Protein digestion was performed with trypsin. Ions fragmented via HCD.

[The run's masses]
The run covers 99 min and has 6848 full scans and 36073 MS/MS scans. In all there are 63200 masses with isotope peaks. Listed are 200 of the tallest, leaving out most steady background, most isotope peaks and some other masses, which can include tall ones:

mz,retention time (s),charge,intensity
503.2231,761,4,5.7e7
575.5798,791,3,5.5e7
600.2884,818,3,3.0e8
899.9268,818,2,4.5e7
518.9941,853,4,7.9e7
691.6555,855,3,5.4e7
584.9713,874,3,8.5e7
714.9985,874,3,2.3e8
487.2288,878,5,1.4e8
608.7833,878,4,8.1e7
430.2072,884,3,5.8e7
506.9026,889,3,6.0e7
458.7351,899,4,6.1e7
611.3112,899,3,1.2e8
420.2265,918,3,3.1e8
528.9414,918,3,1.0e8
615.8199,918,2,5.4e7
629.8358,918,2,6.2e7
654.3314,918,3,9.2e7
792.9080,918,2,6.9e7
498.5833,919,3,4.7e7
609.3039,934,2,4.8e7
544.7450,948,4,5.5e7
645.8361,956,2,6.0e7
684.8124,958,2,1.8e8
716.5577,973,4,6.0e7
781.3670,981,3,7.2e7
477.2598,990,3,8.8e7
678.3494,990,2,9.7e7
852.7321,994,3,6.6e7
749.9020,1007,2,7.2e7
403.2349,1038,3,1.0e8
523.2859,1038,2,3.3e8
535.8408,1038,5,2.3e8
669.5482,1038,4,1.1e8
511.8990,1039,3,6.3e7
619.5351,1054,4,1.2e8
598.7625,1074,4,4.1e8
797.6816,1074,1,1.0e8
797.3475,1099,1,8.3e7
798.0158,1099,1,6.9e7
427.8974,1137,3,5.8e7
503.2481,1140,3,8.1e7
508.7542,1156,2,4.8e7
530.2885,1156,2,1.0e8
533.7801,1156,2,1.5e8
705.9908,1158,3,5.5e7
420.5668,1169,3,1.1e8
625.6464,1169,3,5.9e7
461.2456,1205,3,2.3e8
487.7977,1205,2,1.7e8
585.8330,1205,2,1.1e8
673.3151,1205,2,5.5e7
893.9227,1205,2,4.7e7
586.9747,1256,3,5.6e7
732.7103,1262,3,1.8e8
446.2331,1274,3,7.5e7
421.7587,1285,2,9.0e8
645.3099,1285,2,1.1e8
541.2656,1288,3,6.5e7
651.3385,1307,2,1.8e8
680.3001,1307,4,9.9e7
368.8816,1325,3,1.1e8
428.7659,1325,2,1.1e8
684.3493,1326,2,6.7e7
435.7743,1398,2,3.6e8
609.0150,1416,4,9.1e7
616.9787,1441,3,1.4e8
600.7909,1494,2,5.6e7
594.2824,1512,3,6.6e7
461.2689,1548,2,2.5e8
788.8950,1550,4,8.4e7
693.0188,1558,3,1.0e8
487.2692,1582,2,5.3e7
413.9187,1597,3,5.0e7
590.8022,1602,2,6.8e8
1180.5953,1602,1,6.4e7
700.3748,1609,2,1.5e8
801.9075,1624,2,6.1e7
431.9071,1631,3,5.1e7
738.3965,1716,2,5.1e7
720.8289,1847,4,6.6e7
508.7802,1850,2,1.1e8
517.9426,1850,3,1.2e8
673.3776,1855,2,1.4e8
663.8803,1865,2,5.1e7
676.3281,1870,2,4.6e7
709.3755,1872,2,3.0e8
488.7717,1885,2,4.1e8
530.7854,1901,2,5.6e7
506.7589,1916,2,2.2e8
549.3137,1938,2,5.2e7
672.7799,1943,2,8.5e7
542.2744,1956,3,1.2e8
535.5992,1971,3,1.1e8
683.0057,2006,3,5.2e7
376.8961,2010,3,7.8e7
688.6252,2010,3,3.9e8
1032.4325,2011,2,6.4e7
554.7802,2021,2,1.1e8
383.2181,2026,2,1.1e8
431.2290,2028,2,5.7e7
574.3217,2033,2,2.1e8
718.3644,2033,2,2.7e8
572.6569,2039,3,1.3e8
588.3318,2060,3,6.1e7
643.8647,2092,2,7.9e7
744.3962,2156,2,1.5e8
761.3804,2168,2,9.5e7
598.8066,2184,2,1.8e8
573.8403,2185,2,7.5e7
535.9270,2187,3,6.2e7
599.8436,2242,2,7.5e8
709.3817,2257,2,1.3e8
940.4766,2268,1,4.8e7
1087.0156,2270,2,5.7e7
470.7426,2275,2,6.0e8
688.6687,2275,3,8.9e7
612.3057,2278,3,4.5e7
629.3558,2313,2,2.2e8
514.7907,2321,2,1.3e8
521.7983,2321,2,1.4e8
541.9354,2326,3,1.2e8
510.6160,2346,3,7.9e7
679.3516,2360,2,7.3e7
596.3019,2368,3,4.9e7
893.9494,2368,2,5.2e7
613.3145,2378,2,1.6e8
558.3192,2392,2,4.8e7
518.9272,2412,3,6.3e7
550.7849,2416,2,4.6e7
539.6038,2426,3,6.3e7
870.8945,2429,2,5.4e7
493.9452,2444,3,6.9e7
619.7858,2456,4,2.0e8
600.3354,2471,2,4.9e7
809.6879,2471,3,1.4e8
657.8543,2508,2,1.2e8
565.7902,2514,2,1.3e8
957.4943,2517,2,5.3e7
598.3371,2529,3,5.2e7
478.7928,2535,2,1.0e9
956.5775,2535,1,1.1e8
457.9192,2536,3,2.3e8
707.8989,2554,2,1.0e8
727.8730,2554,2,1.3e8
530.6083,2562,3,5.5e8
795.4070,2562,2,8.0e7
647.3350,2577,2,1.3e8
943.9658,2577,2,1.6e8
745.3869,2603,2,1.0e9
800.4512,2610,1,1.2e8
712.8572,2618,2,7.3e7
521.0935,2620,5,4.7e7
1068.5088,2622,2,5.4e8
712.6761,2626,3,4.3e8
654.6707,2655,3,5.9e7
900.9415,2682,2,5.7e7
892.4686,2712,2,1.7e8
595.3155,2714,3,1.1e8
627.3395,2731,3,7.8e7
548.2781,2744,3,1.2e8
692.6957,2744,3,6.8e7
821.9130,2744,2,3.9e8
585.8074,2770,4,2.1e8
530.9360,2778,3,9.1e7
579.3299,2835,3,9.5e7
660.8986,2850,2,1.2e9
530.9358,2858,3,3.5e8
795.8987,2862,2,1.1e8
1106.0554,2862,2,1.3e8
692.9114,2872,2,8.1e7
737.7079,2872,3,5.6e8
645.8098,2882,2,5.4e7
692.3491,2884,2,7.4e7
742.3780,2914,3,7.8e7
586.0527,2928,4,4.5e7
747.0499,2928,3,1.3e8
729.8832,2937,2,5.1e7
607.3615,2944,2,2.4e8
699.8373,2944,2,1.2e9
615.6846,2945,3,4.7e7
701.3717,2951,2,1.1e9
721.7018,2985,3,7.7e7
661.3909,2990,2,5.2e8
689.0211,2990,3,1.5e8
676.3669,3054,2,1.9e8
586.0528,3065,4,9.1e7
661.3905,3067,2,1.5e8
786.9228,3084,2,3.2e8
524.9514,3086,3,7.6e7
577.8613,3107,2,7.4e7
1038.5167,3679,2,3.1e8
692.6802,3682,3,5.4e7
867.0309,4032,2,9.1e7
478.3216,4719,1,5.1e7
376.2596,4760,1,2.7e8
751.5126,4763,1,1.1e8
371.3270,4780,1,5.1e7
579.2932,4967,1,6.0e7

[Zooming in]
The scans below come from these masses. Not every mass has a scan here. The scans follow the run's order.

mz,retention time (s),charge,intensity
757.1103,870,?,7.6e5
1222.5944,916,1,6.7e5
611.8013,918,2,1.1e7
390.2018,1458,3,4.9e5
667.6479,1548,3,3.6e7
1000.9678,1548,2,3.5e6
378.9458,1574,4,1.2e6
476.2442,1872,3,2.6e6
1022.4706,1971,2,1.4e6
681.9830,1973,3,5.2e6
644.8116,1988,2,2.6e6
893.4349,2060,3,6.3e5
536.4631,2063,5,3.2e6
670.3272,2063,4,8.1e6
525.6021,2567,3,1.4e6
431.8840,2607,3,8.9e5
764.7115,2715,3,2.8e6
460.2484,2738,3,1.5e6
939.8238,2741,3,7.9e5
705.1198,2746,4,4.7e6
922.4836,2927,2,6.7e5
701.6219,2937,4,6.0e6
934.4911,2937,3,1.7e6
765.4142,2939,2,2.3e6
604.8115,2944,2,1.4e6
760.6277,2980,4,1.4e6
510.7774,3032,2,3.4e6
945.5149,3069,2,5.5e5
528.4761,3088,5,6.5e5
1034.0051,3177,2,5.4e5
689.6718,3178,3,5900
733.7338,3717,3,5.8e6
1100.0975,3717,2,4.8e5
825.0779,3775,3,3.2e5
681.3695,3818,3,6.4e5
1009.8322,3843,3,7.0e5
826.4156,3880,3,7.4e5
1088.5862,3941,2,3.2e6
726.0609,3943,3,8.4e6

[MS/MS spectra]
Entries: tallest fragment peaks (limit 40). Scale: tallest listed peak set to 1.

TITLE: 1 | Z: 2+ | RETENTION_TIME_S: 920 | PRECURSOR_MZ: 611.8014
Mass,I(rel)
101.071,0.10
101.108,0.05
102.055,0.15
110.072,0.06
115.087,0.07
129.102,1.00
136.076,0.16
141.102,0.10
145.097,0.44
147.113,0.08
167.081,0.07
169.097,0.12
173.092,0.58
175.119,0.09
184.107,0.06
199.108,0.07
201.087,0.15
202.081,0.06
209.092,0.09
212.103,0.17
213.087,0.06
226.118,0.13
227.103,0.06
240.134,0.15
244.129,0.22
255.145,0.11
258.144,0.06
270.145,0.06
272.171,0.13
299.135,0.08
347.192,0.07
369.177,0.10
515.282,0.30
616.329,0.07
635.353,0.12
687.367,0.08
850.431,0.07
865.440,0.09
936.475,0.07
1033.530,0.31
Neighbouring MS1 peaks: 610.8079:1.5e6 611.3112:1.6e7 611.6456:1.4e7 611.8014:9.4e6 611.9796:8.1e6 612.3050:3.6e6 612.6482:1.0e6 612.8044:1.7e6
Likeliest peptide: TAAEYATPAAEK, 99%
Explained peaks: y1 = 147.113; y3 = 347.192; y5 = 515.282; y6 = 616.329; y7 = 687.367; y8 = 850.431; b2 = 173.092; b3 = 244.129; y1-18 = 129.102; y2-18 = 258.144; b3-18 = 226.118; a2 = 145.097; PAA internal = 240.134; ATP internal = 270.145; PAAE internal = 369.177; immonium K = 101.108; immonium E = 102.055; immonium Y = 136.076
Another precursor seems to contribute: KDPNSEKPATETYVPR (3+, m/z 611.31): y1 = 175.119; y2 = 272.171; y5 = 635.353; y7 = 865.440; y8 = 936.475; y9 = 1033.530

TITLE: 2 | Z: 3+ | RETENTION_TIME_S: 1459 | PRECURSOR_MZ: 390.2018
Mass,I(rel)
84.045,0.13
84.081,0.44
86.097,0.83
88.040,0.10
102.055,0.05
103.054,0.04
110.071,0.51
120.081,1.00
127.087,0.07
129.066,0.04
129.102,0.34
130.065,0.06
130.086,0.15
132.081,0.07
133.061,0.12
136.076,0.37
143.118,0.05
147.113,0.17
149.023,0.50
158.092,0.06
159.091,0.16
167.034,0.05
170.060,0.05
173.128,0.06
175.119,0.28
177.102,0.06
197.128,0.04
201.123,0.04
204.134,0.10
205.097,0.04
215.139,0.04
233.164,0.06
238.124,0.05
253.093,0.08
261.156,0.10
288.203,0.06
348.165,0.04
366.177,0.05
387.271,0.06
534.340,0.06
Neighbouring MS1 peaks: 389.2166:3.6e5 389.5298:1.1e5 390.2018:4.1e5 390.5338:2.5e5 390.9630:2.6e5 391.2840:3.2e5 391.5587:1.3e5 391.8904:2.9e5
Likeliest peptide: HDIHYWIGK, 90%; or HDIHYWLGK, 5%
Explained peaks for the leading candidate: y1 = 147.113; y2 = 204.134; b2 = 253.093; b3 = 366.177; y1-18 = 129.102; y1-17 = 130.086; b3-18 = 348.165; immonium K-17 = 84.081; immonium L/I = 86.097; immonium D = 88.040; immonium H = 110.071; immonium Y = 136.076; immonium W = 159.091

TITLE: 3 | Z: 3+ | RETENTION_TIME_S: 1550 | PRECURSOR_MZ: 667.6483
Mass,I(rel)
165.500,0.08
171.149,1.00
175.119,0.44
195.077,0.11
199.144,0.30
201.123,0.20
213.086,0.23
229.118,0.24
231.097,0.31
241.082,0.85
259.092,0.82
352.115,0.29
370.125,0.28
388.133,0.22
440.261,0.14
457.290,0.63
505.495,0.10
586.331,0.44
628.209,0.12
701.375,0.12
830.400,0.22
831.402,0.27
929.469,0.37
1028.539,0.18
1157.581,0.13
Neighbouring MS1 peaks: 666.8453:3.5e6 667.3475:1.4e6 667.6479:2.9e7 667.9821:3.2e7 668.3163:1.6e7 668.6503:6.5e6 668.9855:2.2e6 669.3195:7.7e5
Likeliest peptide: VVEEEEEEVVEDEPGKR, 99%
Explained peaks: y1 = 175.119; y4 = 457.290; y5 = 586.331; y7 = 830.400; y8 = 929.469; y9 = 1028.539; y10 = 1157.581; b2 = 199.144; y4-17 = 440.261; a2 = 171.149; VE-28 internal = 201.123; VE internal = 229.118; EE-28 internal = 231.097; EE-18 internal = 241.082; EE internal = 259.092; EEE-18 internal = 370.125; EEE internal = 388.133

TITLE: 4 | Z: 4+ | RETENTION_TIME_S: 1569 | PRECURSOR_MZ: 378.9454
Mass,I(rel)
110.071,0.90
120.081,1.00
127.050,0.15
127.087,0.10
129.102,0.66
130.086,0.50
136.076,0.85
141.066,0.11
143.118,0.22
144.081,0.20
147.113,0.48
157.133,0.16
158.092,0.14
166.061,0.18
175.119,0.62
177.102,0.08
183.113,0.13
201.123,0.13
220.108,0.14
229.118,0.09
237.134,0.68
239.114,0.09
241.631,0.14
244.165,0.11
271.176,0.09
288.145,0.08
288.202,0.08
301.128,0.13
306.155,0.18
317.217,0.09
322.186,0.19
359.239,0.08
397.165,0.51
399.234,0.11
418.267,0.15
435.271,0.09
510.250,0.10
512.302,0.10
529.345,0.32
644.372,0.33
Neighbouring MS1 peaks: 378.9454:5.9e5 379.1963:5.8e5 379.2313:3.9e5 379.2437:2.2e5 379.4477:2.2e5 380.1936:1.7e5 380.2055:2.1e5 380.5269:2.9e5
Likeliest peptide: VHC[+57.0215]LLGDYHTGLK, 99%
Explained peaks: y1 = 147.113; y3 = 317.217; y4 = 418.267; b2 = 237.134; b3 = 397.165; b4 = 510.250; y1-18 = 129.102; y1-17 = 130.086; y4-17^2 = 201.123; HT internal = 239.114; YH internal = 301.128; immonium H = 110.071; immonium Y = 136.076

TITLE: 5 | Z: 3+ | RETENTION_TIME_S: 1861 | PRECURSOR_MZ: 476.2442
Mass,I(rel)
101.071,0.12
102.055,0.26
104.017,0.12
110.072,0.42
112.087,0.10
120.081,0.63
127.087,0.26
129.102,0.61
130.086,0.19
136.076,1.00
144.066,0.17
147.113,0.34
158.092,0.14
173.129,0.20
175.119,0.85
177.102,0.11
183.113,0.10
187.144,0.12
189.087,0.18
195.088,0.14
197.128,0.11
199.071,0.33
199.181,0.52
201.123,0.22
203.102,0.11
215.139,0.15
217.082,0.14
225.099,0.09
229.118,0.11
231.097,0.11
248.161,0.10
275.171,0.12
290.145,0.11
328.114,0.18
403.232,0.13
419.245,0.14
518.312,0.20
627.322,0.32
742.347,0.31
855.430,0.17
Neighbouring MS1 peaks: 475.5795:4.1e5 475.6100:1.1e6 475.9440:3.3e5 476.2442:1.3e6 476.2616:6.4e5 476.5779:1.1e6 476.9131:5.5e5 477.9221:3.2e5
Likeliest peptide: LLDTEIDSHIDR, 99%
Explained peaks: y1 = 175.119; y2 = 290.145; y3 = 403.232; y5 = 627.322; y6 = 742.347; y7 = 855.430; y1-17 = 158.092; a2 = 199.181; immonium E = 102.055; immonium H = 110.072; immonium R-17 = 112.087

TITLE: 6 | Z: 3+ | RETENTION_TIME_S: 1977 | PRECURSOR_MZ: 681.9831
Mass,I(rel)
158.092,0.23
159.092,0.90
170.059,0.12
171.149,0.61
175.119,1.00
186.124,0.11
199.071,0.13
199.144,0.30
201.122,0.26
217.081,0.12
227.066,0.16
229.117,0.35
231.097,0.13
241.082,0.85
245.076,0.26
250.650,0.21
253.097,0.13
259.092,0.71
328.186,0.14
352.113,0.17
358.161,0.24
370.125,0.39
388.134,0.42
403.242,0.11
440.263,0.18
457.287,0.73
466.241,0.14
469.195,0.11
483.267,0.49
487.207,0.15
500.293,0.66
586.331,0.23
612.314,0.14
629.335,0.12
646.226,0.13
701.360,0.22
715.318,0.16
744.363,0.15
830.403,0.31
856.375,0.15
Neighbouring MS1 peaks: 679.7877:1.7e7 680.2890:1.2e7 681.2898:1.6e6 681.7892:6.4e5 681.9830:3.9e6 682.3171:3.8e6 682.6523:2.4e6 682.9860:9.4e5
Compared with scan 3, the neutral mass is about 43.00 Da heavier. Recurring here: that scan's b2 and y1. Shifted by that mass: scan 3's y4 to 500.293, y5 to 629.335.
Likeliest peptide: VVEEEEEEVVEDEPGK[+43.0058]R, 90%
Explained peaks: y1 = 175.119; y3 = 403.242; y4 = 500.293; y4^2 = 250.650; y5 = 629.335; y6 = 744.363; b2 = 199.144; b3 = 328.186; b6 = 715.318; y1-17 = 158.092; y4-17 = 483.267; y5-17 = 612.314; y7-17 = 856.375; a2 = 171.149; VEE internal = 358.161; EEE-18 internal = 370.125; EEE internal = 388.134; VEEE internal = 487.207

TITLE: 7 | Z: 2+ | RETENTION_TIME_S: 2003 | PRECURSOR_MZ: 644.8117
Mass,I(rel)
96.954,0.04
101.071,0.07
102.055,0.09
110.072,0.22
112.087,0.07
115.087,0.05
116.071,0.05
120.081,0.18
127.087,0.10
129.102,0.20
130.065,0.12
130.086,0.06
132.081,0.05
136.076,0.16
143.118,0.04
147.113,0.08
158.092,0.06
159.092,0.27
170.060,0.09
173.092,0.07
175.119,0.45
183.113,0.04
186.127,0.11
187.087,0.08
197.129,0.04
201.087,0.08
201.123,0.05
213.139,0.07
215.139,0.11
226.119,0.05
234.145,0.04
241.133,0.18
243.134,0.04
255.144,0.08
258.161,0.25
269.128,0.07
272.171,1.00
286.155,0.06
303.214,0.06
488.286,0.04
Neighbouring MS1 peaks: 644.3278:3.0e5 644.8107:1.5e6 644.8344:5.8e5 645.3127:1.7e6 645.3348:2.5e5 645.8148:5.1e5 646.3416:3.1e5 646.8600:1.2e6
Likeliest peptide: WVEALSDTDPR, 90%
Explained peaks: y1 = 175.119; y2 = 272.171; b2 = 286.155; y1-17 = 158.092; y2-17 = 255.144; a2 = 258.161; EA-28 internal = 173.092; LS-18 internal = 183.113; EA internal = 201.087; LS internal = 201.123; immonium E = 102.055; immonium R-17 = 112.087; immonium W = 159.092

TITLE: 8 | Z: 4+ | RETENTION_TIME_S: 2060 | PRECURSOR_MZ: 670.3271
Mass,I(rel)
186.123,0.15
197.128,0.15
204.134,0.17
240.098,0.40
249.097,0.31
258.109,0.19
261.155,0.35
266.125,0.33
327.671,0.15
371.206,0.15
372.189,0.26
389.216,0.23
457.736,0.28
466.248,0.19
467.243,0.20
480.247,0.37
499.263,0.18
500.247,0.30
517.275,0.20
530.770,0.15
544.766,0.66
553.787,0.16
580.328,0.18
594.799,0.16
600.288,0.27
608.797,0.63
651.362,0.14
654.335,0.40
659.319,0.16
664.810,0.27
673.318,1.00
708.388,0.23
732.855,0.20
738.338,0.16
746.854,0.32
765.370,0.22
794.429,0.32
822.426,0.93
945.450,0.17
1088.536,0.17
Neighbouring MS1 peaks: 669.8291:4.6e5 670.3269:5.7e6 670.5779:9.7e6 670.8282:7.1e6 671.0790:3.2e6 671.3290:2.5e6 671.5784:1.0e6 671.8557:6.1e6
Likeliest peptide: RFYLAGNHEQEFLQYQHQQGGK, 99%
Explained peaks: y2 = 204.134; y3 = 261.155; y4 = 389.216; y5 = 517.275; y6 = 654.335; y6^2 = 327.671; y8 = 945.450; b3 = 467.243; b4 = 580.328; b5 = 651.362; b6 = 708.388; b7 = 822.426; b8^2 = 480.247; b9 = 1088.536; b9^2 = 544.766; b10^2 = 608.797; b11^2 = 673.318; b12^2 = 746.854; y2-18 = 186.123; y4-18 = 371.206; y4-17 = 372.189; y5-17 = 500.247; y7-17 = 765.370; b10-17^2 = 600.288; b11-17^2 = 664.810; b12-17^2 = 738.338; a7 = 794.429; EQ-18 internal = 240.098; EQ internal = 258.109; QH internal = 266.125

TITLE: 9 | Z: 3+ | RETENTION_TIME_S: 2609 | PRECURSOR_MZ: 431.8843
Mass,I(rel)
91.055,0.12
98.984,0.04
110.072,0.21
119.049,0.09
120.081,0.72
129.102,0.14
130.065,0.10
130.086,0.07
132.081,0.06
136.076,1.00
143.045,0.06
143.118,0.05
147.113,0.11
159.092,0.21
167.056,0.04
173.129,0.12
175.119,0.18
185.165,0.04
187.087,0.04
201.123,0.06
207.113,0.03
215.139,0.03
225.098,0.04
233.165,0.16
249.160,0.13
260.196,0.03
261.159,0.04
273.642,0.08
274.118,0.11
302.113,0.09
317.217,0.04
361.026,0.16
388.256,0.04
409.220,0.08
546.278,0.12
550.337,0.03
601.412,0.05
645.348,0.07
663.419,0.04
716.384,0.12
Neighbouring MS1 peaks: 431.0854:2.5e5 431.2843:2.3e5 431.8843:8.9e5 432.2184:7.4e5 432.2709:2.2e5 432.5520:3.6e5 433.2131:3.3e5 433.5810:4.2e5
Likeliest peptide: YLDWAVHSFR, 99%
Explained peaks: y1 = 175.119; y3 = 409.220; y4 = 546.278; y4^2 = 273.642; y5 = 645.348; y6 = 716.384; a2 = 249.160; HS internal = 225.098; DW-28 internal = 274.118; DW internal = 302.113; immonium H = 110.072; immonium F = 120.081; immonium Y = 136.076; immonium W = 159.092

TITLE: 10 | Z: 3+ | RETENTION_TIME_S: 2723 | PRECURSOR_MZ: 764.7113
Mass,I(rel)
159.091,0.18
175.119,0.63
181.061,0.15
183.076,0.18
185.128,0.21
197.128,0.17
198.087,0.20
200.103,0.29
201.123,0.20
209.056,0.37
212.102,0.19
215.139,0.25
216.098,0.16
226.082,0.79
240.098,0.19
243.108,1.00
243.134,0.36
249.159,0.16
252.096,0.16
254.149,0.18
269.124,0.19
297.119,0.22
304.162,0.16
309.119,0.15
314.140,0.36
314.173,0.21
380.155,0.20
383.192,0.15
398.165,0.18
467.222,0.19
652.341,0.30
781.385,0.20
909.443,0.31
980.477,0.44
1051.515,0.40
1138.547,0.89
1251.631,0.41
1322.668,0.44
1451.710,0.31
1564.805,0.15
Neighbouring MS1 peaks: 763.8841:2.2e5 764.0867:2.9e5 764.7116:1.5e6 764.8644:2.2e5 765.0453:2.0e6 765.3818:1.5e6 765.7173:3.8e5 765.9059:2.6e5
Likeliest peptide: NQAQQSALEALSAAQEK[+57.0215]YER, 90%
Explained peaks: y1 = 175.119; y2 = 304.162; y3 = 467.222; y4 = 652.341; y5 = 781.385; y6 = 909.443; y7 = 980.477; y8 = 1051.515; y9 = 1138.547; y10 = 1251.631; y11 = 1322.668; y12 = 1451.710; y13 = 1564.805; b2 = 243.108; b2-17 = 226.082; b3-17 = 297.119; AL internal = 185.128; QS-18 internal = 198.087; QA internal = 200.103; LS internal = 201.123; LE-28 internal = 215.139; QS internal = 216.098; LE internal = 243.134; ALE internal = 314.173

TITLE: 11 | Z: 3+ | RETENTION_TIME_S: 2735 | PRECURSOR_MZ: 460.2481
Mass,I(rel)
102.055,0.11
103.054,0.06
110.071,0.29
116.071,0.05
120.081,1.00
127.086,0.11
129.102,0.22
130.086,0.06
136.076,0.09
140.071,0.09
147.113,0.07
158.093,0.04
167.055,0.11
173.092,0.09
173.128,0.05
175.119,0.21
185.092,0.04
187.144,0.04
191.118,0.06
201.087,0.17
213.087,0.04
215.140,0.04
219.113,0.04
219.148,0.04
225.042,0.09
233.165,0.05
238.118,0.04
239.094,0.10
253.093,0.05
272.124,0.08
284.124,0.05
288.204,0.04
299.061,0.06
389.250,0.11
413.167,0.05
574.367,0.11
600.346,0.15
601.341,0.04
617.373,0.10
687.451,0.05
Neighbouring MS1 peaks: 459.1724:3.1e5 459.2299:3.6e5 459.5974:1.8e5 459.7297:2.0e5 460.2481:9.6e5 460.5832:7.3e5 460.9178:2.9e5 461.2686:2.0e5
Likeliest peptide: ETAEAFLGK[+43.0058]TIR, 40%
Explained peaks: y1 = 175.119; y2 = 288.204; y3 = 389.250; y5 = 617.373; y1-17 = 158.093; y5-17 = 600.346; b2-18 = 213.087; b3-18 = 284.124; b4-18 = 413.167; a1 = 102.055; TA internal = 173.092; TI-28 internal = 187.144; AF-28 internal = 191.118; AE internal = 201.087; TI internal = 215.140; AF internal = 219.113; AEA internal = 272.124; immonium F = 120.081

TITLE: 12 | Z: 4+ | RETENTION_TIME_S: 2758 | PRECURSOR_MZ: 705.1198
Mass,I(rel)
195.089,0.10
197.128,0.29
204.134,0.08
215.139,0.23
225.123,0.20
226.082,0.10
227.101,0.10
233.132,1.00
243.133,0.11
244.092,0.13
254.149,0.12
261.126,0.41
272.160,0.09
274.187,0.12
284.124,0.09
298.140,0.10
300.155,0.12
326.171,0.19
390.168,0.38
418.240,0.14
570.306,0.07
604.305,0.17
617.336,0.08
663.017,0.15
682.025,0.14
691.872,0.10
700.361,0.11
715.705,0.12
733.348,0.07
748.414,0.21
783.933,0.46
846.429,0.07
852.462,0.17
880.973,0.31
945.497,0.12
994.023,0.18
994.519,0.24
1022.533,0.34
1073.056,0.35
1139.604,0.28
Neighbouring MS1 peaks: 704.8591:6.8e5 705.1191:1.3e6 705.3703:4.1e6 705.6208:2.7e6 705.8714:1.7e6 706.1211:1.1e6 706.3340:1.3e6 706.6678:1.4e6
Likeliest peptide: M[+15.9949]IELGITGPEGHALSRPPVLEGEATAR, 99%
Explained peaks: y4 = 418.240; y6 = 604.305; y7 = 733.348; y8 = 846.429; y9 = 945.497; y11 = 1139.604; y11^2 = 570.306; y13^2 = 691.872; y14^2 = 748.414; y15^2 = 783.933; y16^2 = 852.462; y17^2 = 880.973; y19^2 = 994.023; y19^3 = 663.017; y20^2 = 1022.533; y20^3 = 682.025; y21^2 = 1073.056; y21^3 = 715.705; b2 = 261.126; b3 = 390.168; b2-64 = 197.128; b3-64 = 326.171; a2 = 233.132; GH internal = 195.089; IT internal = 215.139; IE-18 internal = 225.123; PE internal = 227.101; IE internal = 243.133; GIT-18 internal = 254.149; GIT internal = 272.160; GPE internal = 284.124; ELG internal = 300.155; y19^2 13C = 994.519

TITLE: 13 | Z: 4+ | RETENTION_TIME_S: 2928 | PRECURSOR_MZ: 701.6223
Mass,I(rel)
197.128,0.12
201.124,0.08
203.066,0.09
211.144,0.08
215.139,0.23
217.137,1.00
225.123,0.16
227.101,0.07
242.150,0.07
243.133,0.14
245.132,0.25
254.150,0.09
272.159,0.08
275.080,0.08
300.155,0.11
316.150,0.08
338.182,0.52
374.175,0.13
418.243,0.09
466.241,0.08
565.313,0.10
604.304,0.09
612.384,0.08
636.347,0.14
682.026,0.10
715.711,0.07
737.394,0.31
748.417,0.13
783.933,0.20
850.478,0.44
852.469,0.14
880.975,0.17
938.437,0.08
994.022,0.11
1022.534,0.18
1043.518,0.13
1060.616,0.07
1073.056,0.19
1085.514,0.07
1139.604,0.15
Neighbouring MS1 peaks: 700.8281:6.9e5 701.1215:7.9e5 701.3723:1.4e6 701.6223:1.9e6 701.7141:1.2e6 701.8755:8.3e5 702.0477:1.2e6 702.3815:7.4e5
Likeliest peptide: MIELGITGPEGHALSRPPVLEGEATAR with an M+2 precursor, 90%
Explained peaks: y4 = 418.243; y6 = 604.304; y11 = 1139.604; y14^2 = 748.417; y15^2 = 783.933; y16^2 = 852.469; y17^2 = 880.975; y19^2 = 994.022; y20^2 = 1022.534; y20^3 = 682.026; y21^2 = 1073.056; y21^3 = 715.711; b2 = 245.132; b3 = 374.175; a2 = 217.137; PV internal = 197.128; LS internal = 201.124; IT internal = 215.139; IE-18 internal = 225.123; PE internal = 227.101; IE internal = 243.133; GIT-18 internal = 254.150; GIT internal = 272.159; ELG internal = 300.155

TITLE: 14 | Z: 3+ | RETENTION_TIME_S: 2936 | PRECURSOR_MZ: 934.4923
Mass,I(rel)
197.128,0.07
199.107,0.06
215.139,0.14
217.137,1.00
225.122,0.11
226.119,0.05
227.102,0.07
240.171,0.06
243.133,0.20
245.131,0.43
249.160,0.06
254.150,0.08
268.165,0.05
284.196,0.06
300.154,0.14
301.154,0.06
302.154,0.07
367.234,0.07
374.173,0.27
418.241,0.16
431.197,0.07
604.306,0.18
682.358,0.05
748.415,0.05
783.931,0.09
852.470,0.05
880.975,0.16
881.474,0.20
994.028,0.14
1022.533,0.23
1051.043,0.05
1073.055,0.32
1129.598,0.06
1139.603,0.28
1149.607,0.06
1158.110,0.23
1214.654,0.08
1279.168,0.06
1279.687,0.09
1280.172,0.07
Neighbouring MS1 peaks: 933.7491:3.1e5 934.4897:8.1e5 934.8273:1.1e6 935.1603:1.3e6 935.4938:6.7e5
Compared with scan 12, this peptide measures about 16.00 Da lighter. Shared peaks include that scan's y11, y14^2, y15^2, y16^2, y17^2, y19^2, y20^2 and y21^2. Shifted by that mass: that scan's b2 to 245.131, b3 to 374.173.
Likeliest peptide: MIELGITGPEGHALSRPPVLEGEATAR, 99%
Explained peaks: y4 = 418.241; y6 = 604.306; y11 = 1139.603; y14^2 = 748.415; y15^2 = 783.931; y16^2 = 852.470; y17^2 = 880.975; y19^2 = 994.028; y20^2 = 1022.533; y21^2 = 1073.055; y22^2 = 1129.598; y23^2 = 1158.110; y24^2 = 1214.654; y25^2 = 1279.168; b2 = 245.131; b3 = 374.173; y23-17^2 = 1149.607; a2 = 217.137; PV internal = 197.128; PE-28 internal = 199.107; IT internal = 215.139; IE-18 internal = 225.122; PE internal = 227.102; IE internal = 243.133; LGI internal = 284.196; ELG internal = 300.154; y17^2 13C = 881.474

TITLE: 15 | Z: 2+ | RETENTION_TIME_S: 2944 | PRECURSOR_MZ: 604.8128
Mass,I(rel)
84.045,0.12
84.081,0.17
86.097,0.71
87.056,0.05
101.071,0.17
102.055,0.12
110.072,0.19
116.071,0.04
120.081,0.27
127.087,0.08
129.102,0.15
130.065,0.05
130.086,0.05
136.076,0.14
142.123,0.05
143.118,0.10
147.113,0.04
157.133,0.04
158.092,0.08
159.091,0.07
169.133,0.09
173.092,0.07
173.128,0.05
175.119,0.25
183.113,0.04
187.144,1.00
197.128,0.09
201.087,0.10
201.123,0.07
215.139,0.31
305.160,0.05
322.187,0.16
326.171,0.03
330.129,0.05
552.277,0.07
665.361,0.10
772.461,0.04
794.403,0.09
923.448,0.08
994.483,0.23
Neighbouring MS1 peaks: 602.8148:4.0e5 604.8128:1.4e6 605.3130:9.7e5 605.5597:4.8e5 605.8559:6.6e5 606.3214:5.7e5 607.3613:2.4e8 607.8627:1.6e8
Likeliest peptide: TLAEELTEFR, 99%
Explained peaks: y1 = 175.119; y2 = 322.187; y4 = 552.277; y5 = 665.361; y6 = 794.403; y7 = 923.448; y8 = 994.483; b2 = 215.139; y1-17 = 158.092; y2-17 = 305.160; b2-18 = 197.128; a2 = 187.144; AE-28 internal = 173.092; AE internal = 201.087; AEE internal = 330.129; immonium E-18 = 84.045; immonium L/I = 86.097; immonium E = 102.055; immonium F = 120.081

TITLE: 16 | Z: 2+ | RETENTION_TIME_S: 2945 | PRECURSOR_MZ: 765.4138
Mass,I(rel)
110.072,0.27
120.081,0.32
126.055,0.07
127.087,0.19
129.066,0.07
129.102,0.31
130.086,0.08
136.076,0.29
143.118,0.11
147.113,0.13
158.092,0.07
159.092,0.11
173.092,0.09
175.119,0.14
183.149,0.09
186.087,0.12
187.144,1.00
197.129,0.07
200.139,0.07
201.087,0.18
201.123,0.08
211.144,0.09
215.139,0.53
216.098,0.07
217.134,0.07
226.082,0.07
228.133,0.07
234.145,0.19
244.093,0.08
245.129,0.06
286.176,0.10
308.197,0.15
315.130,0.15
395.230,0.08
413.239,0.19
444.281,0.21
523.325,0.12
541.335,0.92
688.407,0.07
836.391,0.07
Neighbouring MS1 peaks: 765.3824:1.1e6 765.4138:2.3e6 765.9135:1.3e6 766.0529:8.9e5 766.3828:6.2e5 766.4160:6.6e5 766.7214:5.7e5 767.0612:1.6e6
Likeliest peptide: TLAENAELFPPLSK, 99%
Explained peaks: y1 = 147.113; y2 = 234.145; y4 = 444.281; y5 = 541.335; y6 = 688.407; b2 = 215.139; b3 = 286.176; y1-18 = 129.102; y1-17 = 130.086; y5-18 = 523.325; b2-18 = 197.129; a2 = 187.144; NA-28 internal = 158.092; AE-28 internal = 173.092; PL-28 internal = 183.149; NA internal = 186.087; AE internal = 201.087; LS internal = 201.123; PL internal = 211.144; EN-28 internal = 216.098; FP-28 internal = 217.134; EN-18 internal = 226.082; EN internal = 244.093; FP internal = 245.129; PPL internal = 308.197; AEN internal = 315.130; PPLS internal = 395.230; immonium F = 120.081

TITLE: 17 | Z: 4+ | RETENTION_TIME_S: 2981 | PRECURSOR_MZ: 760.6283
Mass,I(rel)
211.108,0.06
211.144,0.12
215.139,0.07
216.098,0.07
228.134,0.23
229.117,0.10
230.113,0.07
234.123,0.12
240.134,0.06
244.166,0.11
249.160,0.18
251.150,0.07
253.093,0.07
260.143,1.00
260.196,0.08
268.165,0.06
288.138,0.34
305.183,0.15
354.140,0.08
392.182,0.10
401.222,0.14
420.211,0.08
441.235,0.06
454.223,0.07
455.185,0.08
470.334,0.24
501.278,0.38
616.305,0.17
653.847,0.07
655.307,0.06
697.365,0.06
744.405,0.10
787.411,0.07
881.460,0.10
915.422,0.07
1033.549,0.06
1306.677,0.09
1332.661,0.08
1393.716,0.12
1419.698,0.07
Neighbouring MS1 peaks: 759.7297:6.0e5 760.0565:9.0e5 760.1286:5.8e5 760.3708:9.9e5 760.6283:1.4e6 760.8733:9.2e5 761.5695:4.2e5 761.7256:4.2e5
Likeliest peptide: TAAEMAGKVVSAAGWTATHYATQLTVDGTK with an M+3 precursor, 40%; or TAAEMAGKVVSAAGWTATHYATQ[+0.9840]LTVDGTK with an M+2 precursor, 10%
Explained peaks for the leading candidate: y3 = 305.183; y4 = 420.211; y5^2 = 260.143; y10 = 1033.549; y26^2 = 1332.661; SAA internal = 230.113

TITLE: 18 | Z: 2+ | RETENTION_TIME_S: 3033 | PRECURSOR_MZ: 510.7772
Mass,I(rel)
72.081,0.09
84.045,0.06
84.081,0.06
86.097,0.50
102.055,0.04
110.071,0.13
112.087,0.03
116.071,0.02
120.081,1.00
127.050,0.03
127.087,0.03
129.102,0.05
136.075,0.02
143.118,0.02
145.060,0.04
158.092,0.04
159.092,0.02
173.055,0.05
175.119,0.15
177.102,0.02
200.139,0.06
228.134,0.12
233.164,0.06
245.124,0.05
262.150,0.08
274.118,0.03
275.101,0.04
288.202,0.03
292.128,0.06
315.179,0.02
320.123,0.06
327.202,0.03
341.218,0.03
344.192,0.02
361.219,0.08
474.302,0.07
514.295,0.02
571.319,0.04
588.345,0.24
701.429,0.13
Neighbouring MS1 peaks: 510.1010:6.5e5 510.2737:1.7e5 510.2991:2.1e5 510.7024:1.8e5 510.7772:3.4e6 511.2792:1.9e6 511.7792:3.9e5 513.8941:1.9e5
Likeliest peptide: GDFVLNISR, 25%; or GDFLVNISR, 15%
Explained peaks for the leading candidate: y1 = 175.119; y2 = 262.150; y6 = 701.429; b2 = 173.055; b3 = 320.123; y1-17 = 158.092; y2-17 = 245.124; a2 = 145.060; a3 = 292.128; LN-28 internal = 200.139; LN internal = 228.134; VLN internal = 327.202; LNI internal = 341.218; immonium V = 72.081; immonium L/I = 86.097; immonium R-17 = 112.087; immonium F = 120.081

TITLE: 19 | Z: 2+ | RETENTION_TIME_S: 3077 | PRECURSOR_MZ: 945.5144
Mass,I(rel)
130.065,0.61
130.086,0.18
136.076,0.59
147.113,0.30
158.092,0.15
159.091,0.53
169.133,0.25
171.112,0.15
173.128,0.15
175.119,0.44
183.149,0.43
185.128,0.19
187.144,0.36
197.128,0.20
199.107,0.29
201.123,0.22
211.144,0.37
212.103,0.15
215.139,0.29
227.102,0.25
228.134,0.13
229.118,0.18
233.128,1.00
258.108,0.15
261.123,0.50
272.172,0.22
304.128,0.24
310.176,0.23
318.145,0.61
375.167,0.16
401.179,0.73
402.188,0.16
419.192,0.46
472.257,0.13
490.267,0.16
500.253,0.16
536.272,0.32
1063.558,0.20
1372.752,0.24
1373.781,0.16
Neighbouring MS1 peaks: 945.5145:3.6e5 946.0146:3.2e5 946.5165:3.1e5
Likeliest peptide: PYGTVPIVSSTGGLVDTVK, 85%
Explained peaks: y1 = 147.113; y11 = 1063.558; y14 = 1372.752; b2 = 261.123; b3 = 318.145; b4 = 419.192; y1-17 = 130.086; b4-18 = 401.179; b5-18 = 500.253; a2 = 233.128; VP-28 internal = 169.133; GL internal = 171.112; TV-28 internal = 173.128; PI-28 internal = 183.149; VP internal = 197.128; TV internal = 201.123; PI internal = 211.144; GGL internal = 228.134; immonium Y = 136.076

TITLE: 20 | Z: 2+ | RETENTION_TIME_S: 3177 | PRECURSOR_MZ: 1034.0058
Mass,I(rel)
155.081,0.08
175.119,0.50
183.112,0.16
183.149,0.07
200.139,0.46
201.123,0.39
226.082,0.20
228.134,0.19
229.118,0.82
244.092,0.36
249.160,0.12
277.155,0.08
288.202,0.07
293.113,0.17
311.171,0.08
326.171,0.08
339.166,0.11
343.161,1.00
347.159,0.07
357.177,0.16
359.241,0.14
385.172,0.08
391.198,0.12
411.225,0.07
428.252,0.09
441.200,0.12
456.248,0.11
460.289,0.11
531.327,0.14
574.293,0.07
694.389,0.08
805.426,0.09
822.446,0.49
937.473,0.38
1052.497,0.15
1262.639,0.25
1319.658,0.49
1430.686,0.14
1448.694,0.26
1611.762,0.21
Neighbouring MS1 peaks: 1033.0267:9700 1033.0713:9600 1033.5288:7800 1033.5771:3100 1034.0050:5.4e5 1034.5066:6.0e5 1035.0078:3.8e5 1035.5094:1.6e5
Likeliest peptide: VENLYEGPLDDQYATAIR, 99%
Explained peaks: y1 = 175.119; y2 = 288.202; y3 = 359.241; y4 = 460.289; y5 = 531.327; y6 = 694.389; y7 = 822.446; y8 = 937.473; y9 = 1052.497; y11 = 1262.639; y12 = 1319.658; y13 = 1448.694; y14 = 1611.762; b2 = 229.118; b3 = 343.161; b4 = 456.248; y7-17 = 805.426; y10-18^2 = 574.293; y13-18 = 1430.686; a2 = 201.123; a4 = 428.252; GP internal = 155.081; NL-28 internal = 200.139; EN-18 internal = 226.082; NL internal = 228.134; EN internal = 244.092; LY-28 internal = 249.160; LY internal = 277.155; YE internal = 293.113; PLD internal = 326.171; ENL-18 internal = 339.166; ENL internal = 357.177; NLY internal = 391.198; PLDD internal = 441.200

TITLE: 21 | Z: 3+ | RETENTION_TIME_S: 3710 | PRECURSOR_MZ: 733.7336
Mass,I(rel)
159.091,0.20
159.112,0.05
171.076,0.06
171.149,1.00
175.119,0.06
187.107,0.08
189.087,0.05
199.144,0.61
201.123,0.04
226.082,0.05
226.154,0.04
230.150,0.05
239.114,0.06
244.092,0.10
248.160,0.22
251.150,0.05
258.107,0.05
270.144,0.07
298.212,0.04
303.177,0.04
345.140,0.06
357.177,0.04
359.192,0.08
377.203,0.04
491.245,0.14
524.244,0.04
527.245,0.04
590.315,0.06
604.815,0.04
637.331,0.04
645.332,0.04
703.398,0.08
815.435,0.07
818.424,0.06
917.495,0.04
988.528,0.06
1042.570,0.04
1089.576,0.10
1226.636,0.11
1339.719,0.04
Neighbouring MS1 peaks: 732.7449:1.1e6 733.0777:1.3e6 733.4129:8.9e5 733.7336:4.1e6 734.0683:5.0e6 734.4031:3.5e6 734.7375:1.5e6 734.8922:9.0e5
Likeliest peptide: VVVSTSSSLLHTAVDLVNETK, 99%
Explained peaks: y2 = 248.160; y3 = 377.203; y4 = 491.245; y5 = 590.315; y6 = 703.398; y7 = 818.424; y8 = 917.495; y9 = 988.528; y10 = 1089.576; y11 = 1226.636; y12 = 1339.719; b2 = 199.144; b3 = 298.212; y2-18 = 230.150; y3-18 = 359.192; y11-18^2 = 604.815; a2 = 171.149; VS-28 internal = 159.112; ST-18 internal = 171.076; VS internal = 187.107; ST internal = 189.087; SL internal = 201.123; NE-18 internal = 226.082; HT internal = 239.114; NE internal = 244.092; LH internal = 251.150; NET internal = 345.140

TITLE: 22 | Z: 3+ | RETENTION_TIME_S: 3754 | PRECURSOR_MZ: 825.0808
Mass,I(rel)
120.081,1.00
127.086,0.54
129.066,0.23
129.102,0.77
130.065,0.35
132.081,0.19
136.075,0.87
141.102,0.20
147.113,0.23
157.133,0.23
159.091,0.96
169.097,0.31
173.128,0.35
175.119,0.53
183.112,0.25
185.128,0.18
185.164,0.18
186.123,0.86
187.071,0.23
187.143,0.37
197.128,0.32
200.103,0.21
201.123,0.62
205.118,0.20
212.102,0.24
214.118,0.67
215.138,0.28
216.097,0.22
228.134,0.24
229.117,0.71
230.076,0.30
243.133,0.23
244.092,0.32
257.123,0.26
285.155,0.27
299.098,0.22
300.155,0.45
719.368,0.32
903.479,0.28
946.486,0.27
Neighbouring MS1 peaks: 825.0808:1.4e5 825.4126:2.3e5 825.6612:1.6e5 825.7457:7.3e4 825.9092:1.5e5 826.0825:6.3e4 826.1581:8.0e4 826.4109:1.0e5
Likeliest peptide: NVAQQQAGGAADQLSSLSLNDSLVS, 60%
Explained peaks: y2 = 205.118; b2 = 214.118; b3 = 285.155; a2 = 186.123

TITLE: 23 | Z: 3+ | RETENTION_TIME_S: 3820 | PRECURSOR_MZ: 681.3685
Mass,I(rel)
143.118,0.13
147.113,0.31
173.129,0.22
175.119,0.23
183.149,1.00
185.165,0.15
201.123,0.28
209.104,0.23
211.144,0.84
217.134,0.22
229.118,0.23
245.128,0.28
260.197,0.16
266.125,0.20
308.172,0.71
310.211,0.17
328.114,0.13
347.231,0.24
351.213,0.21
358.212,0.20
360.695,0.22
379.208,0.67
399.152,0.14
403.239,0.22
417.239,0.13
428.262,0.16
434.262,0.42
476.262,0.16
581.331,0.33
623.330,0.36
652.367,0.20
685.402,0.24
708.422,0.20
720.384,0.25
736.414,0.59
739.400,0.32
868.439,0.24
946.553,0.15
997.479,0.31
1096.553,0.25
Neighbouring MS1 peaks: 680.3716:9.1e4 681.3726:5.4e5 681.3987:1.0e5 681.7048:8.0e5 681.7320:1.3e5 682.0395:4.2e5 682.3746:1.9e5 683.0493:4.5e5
Likeliest peptide: LGHAPFIPLVEESAFSSLK, 99%
Explained peaks: y1 = 147.113; y2 = 260.197; y3 = 347.231; y4 = 434.262; y5 = 581.331; y6 = 652.367; y7 = 739.400; y8 = 868.439; y9 = 997.479; y10 = 1096.553; b3 = 308.172; b4 = 379.208; b5 = 476.262; b6 = 623.330; b7 = 736.414; b8^2 = 417.239; b9 = 946.553; a2 = 143.118; a4 = 351.213; a7 = 708.422; SL-28 internal = 173.129; IP-28 internal = 183.149; SL internal = 201.123; HA internal = 209.104; IP internal = 211.144; PF-28 internal = 217.134; VE internal = 229.118; PF internal = 245.128; GHA internal = 266.125; PLV internal = 310.211; PFI internal = 358.212

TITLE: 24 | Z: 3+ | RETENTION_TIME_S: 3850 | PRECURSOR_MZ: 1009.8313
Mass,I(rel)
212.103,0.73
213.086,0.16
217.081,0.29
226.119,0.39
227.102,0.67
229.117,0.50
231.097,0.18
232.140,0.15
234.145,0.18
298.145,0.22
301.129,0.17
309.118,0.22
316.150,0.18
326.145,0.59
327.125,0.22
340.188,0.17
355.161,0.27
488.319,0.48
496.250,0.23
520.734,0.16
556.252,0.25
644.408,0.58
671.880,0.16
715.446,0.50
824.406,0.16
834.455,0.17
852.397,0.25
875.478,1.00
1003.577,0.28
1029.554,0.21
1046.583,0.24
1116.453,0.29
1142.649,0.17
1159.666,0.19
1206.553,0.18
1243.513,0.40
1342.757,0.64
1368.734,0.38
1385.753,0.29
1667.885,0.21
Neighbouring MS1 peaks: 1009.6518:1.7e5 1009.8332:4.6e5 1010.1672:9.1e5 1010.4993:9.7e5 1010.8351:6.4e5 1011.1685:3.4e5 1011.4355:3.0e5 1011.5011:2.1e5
Likeliest peptide: unknown

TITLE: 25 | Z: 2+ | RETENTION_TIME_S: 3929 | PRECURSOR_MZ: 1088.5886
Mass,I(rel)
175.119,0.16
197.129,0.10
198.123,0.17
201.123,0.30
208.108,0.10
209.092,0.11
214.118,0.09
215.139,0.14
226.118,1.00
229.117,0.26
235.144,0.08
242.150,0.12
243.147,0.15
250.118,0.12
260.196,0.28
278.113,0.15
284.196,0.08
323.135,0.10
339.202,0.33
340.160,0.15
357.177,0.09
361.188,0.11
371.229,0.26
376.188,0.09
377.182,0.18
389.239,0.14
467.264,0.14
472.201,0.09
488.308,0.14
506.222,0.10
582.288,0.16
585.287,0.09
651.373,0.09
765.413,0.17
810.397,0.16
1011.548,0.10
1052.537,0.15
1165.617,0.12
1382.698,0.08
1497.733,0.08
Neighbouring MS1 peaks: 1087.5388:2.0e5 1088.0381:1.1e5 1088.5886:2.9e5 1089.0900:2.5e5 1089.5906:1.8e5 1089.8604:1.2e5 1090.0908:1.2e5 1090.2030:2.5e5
Likeliest peptide: KNPQLQDLDIFVNYVEIK, 90%
Explained peaks: y2 = 260.196; y3 = 389.239; y4 = 488.308; y5 = 651.373; y6 = 765.413; y8 = 1011.548; b2 = 243.147; b9 = 1052.537; b10 = 1165.617; y3-18 = 371.229; b2-17 = 226.118; PQL internal = 339.202; NPQ internal = 340.160; LQD internal = 357.177; FVN internal = 361.188; DIF internal = 376.188; VNY internal = 377.182; PQLQ internal = 467.264; QDLD internal = 472.201; NYVE internal = 506.222; PQLQD internal = 582.288

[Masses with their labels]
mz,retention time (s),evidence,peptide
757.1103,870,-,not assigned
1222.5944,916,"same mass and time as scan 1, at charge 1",TAAEYATPAAEK
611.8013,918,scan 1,TAAEYATPAAEK
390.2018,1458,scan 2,HDIHYWIGK
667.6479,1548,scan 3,VVEEEEEEVVEDEPGKR
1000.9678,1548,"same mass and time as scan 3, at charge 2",VVEEEEEEVVEDEPGKR
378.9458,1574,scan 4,VHC[+57.0215]LLGDYHTGLK
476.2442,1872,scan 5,LLDTEIDSHIDR
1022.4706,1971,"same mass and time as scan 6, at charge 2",VVEEEEEEVVEDEPGK[+43.0058]R
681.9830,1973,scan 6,VVEEEEEEVVEDEPGK[+43.0058]R
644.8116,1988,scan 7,WVEALSDTDPR
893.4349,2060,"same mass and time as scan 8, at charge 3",RFYLAGNHEQEFLQYQHQQGGK
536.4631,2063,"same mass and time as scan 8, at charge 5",RFYLAGNHEQEFLQYQHQQGGK
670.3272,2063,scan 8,RFYLAGNHEQEFLQYQHQQGGK
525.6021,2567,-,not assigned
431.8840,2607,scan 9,YLDWAVHSFR
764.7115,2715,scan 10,NQAQQSALEALSAAQEK[+57.0215]YER
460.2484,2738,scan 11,ETAEAFLGK[+43.0058]TIR (only a guess)
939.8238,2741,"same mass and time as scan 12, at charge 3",M[+15.9949]IELGITGPEGHALSRPPVLEGEATAR
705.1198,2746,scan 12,M[+15.9949]IELGITGPEGHALSRPPVLEGEATAR
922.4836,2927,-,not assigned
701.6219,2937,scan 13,MIELGITGPEGHALSRPPVLEGEATAR with an M+2 precursor
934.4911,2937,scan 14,MIELGITGPEGHALSRPPVLEGEATAR
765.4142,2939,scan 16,TLAENAELFPPLSK
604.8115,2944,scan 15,TLAEELTEFR
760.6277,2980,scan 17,TAAEMAGKVVSAAGWTATHYATQLTVDGTK with an M+3 precursor (only a guess)
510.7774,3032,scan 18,GDFVLNISR (only a guess)
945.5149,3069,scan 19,PYGTVPIVSSTGGLVDTVK
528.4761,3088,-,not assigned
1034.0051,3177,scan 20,VENLYEGPLDDQYATAIR
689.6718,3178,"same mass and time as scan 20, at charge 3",VENLYEGPLDDQYATAIR
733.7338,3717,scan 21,VVVSTSSSLLHTAVDLVNETK
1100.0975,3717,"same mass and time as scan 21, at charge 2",VVVSTSSSLLHTAVDLVNETK
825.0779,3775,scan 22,NVAQQQAGGAADQLSSLSLNDSLVS (uncertain)
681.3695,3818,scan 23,LGHAPFIPLVEESAFSSLK
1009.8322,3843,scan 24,not assigned
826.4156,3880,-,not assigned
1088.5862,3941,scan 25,KNPQLQDLDIFVNYVEIK
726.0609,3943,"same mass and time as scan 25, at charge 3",KNPQLQDLDIFVNYVEIK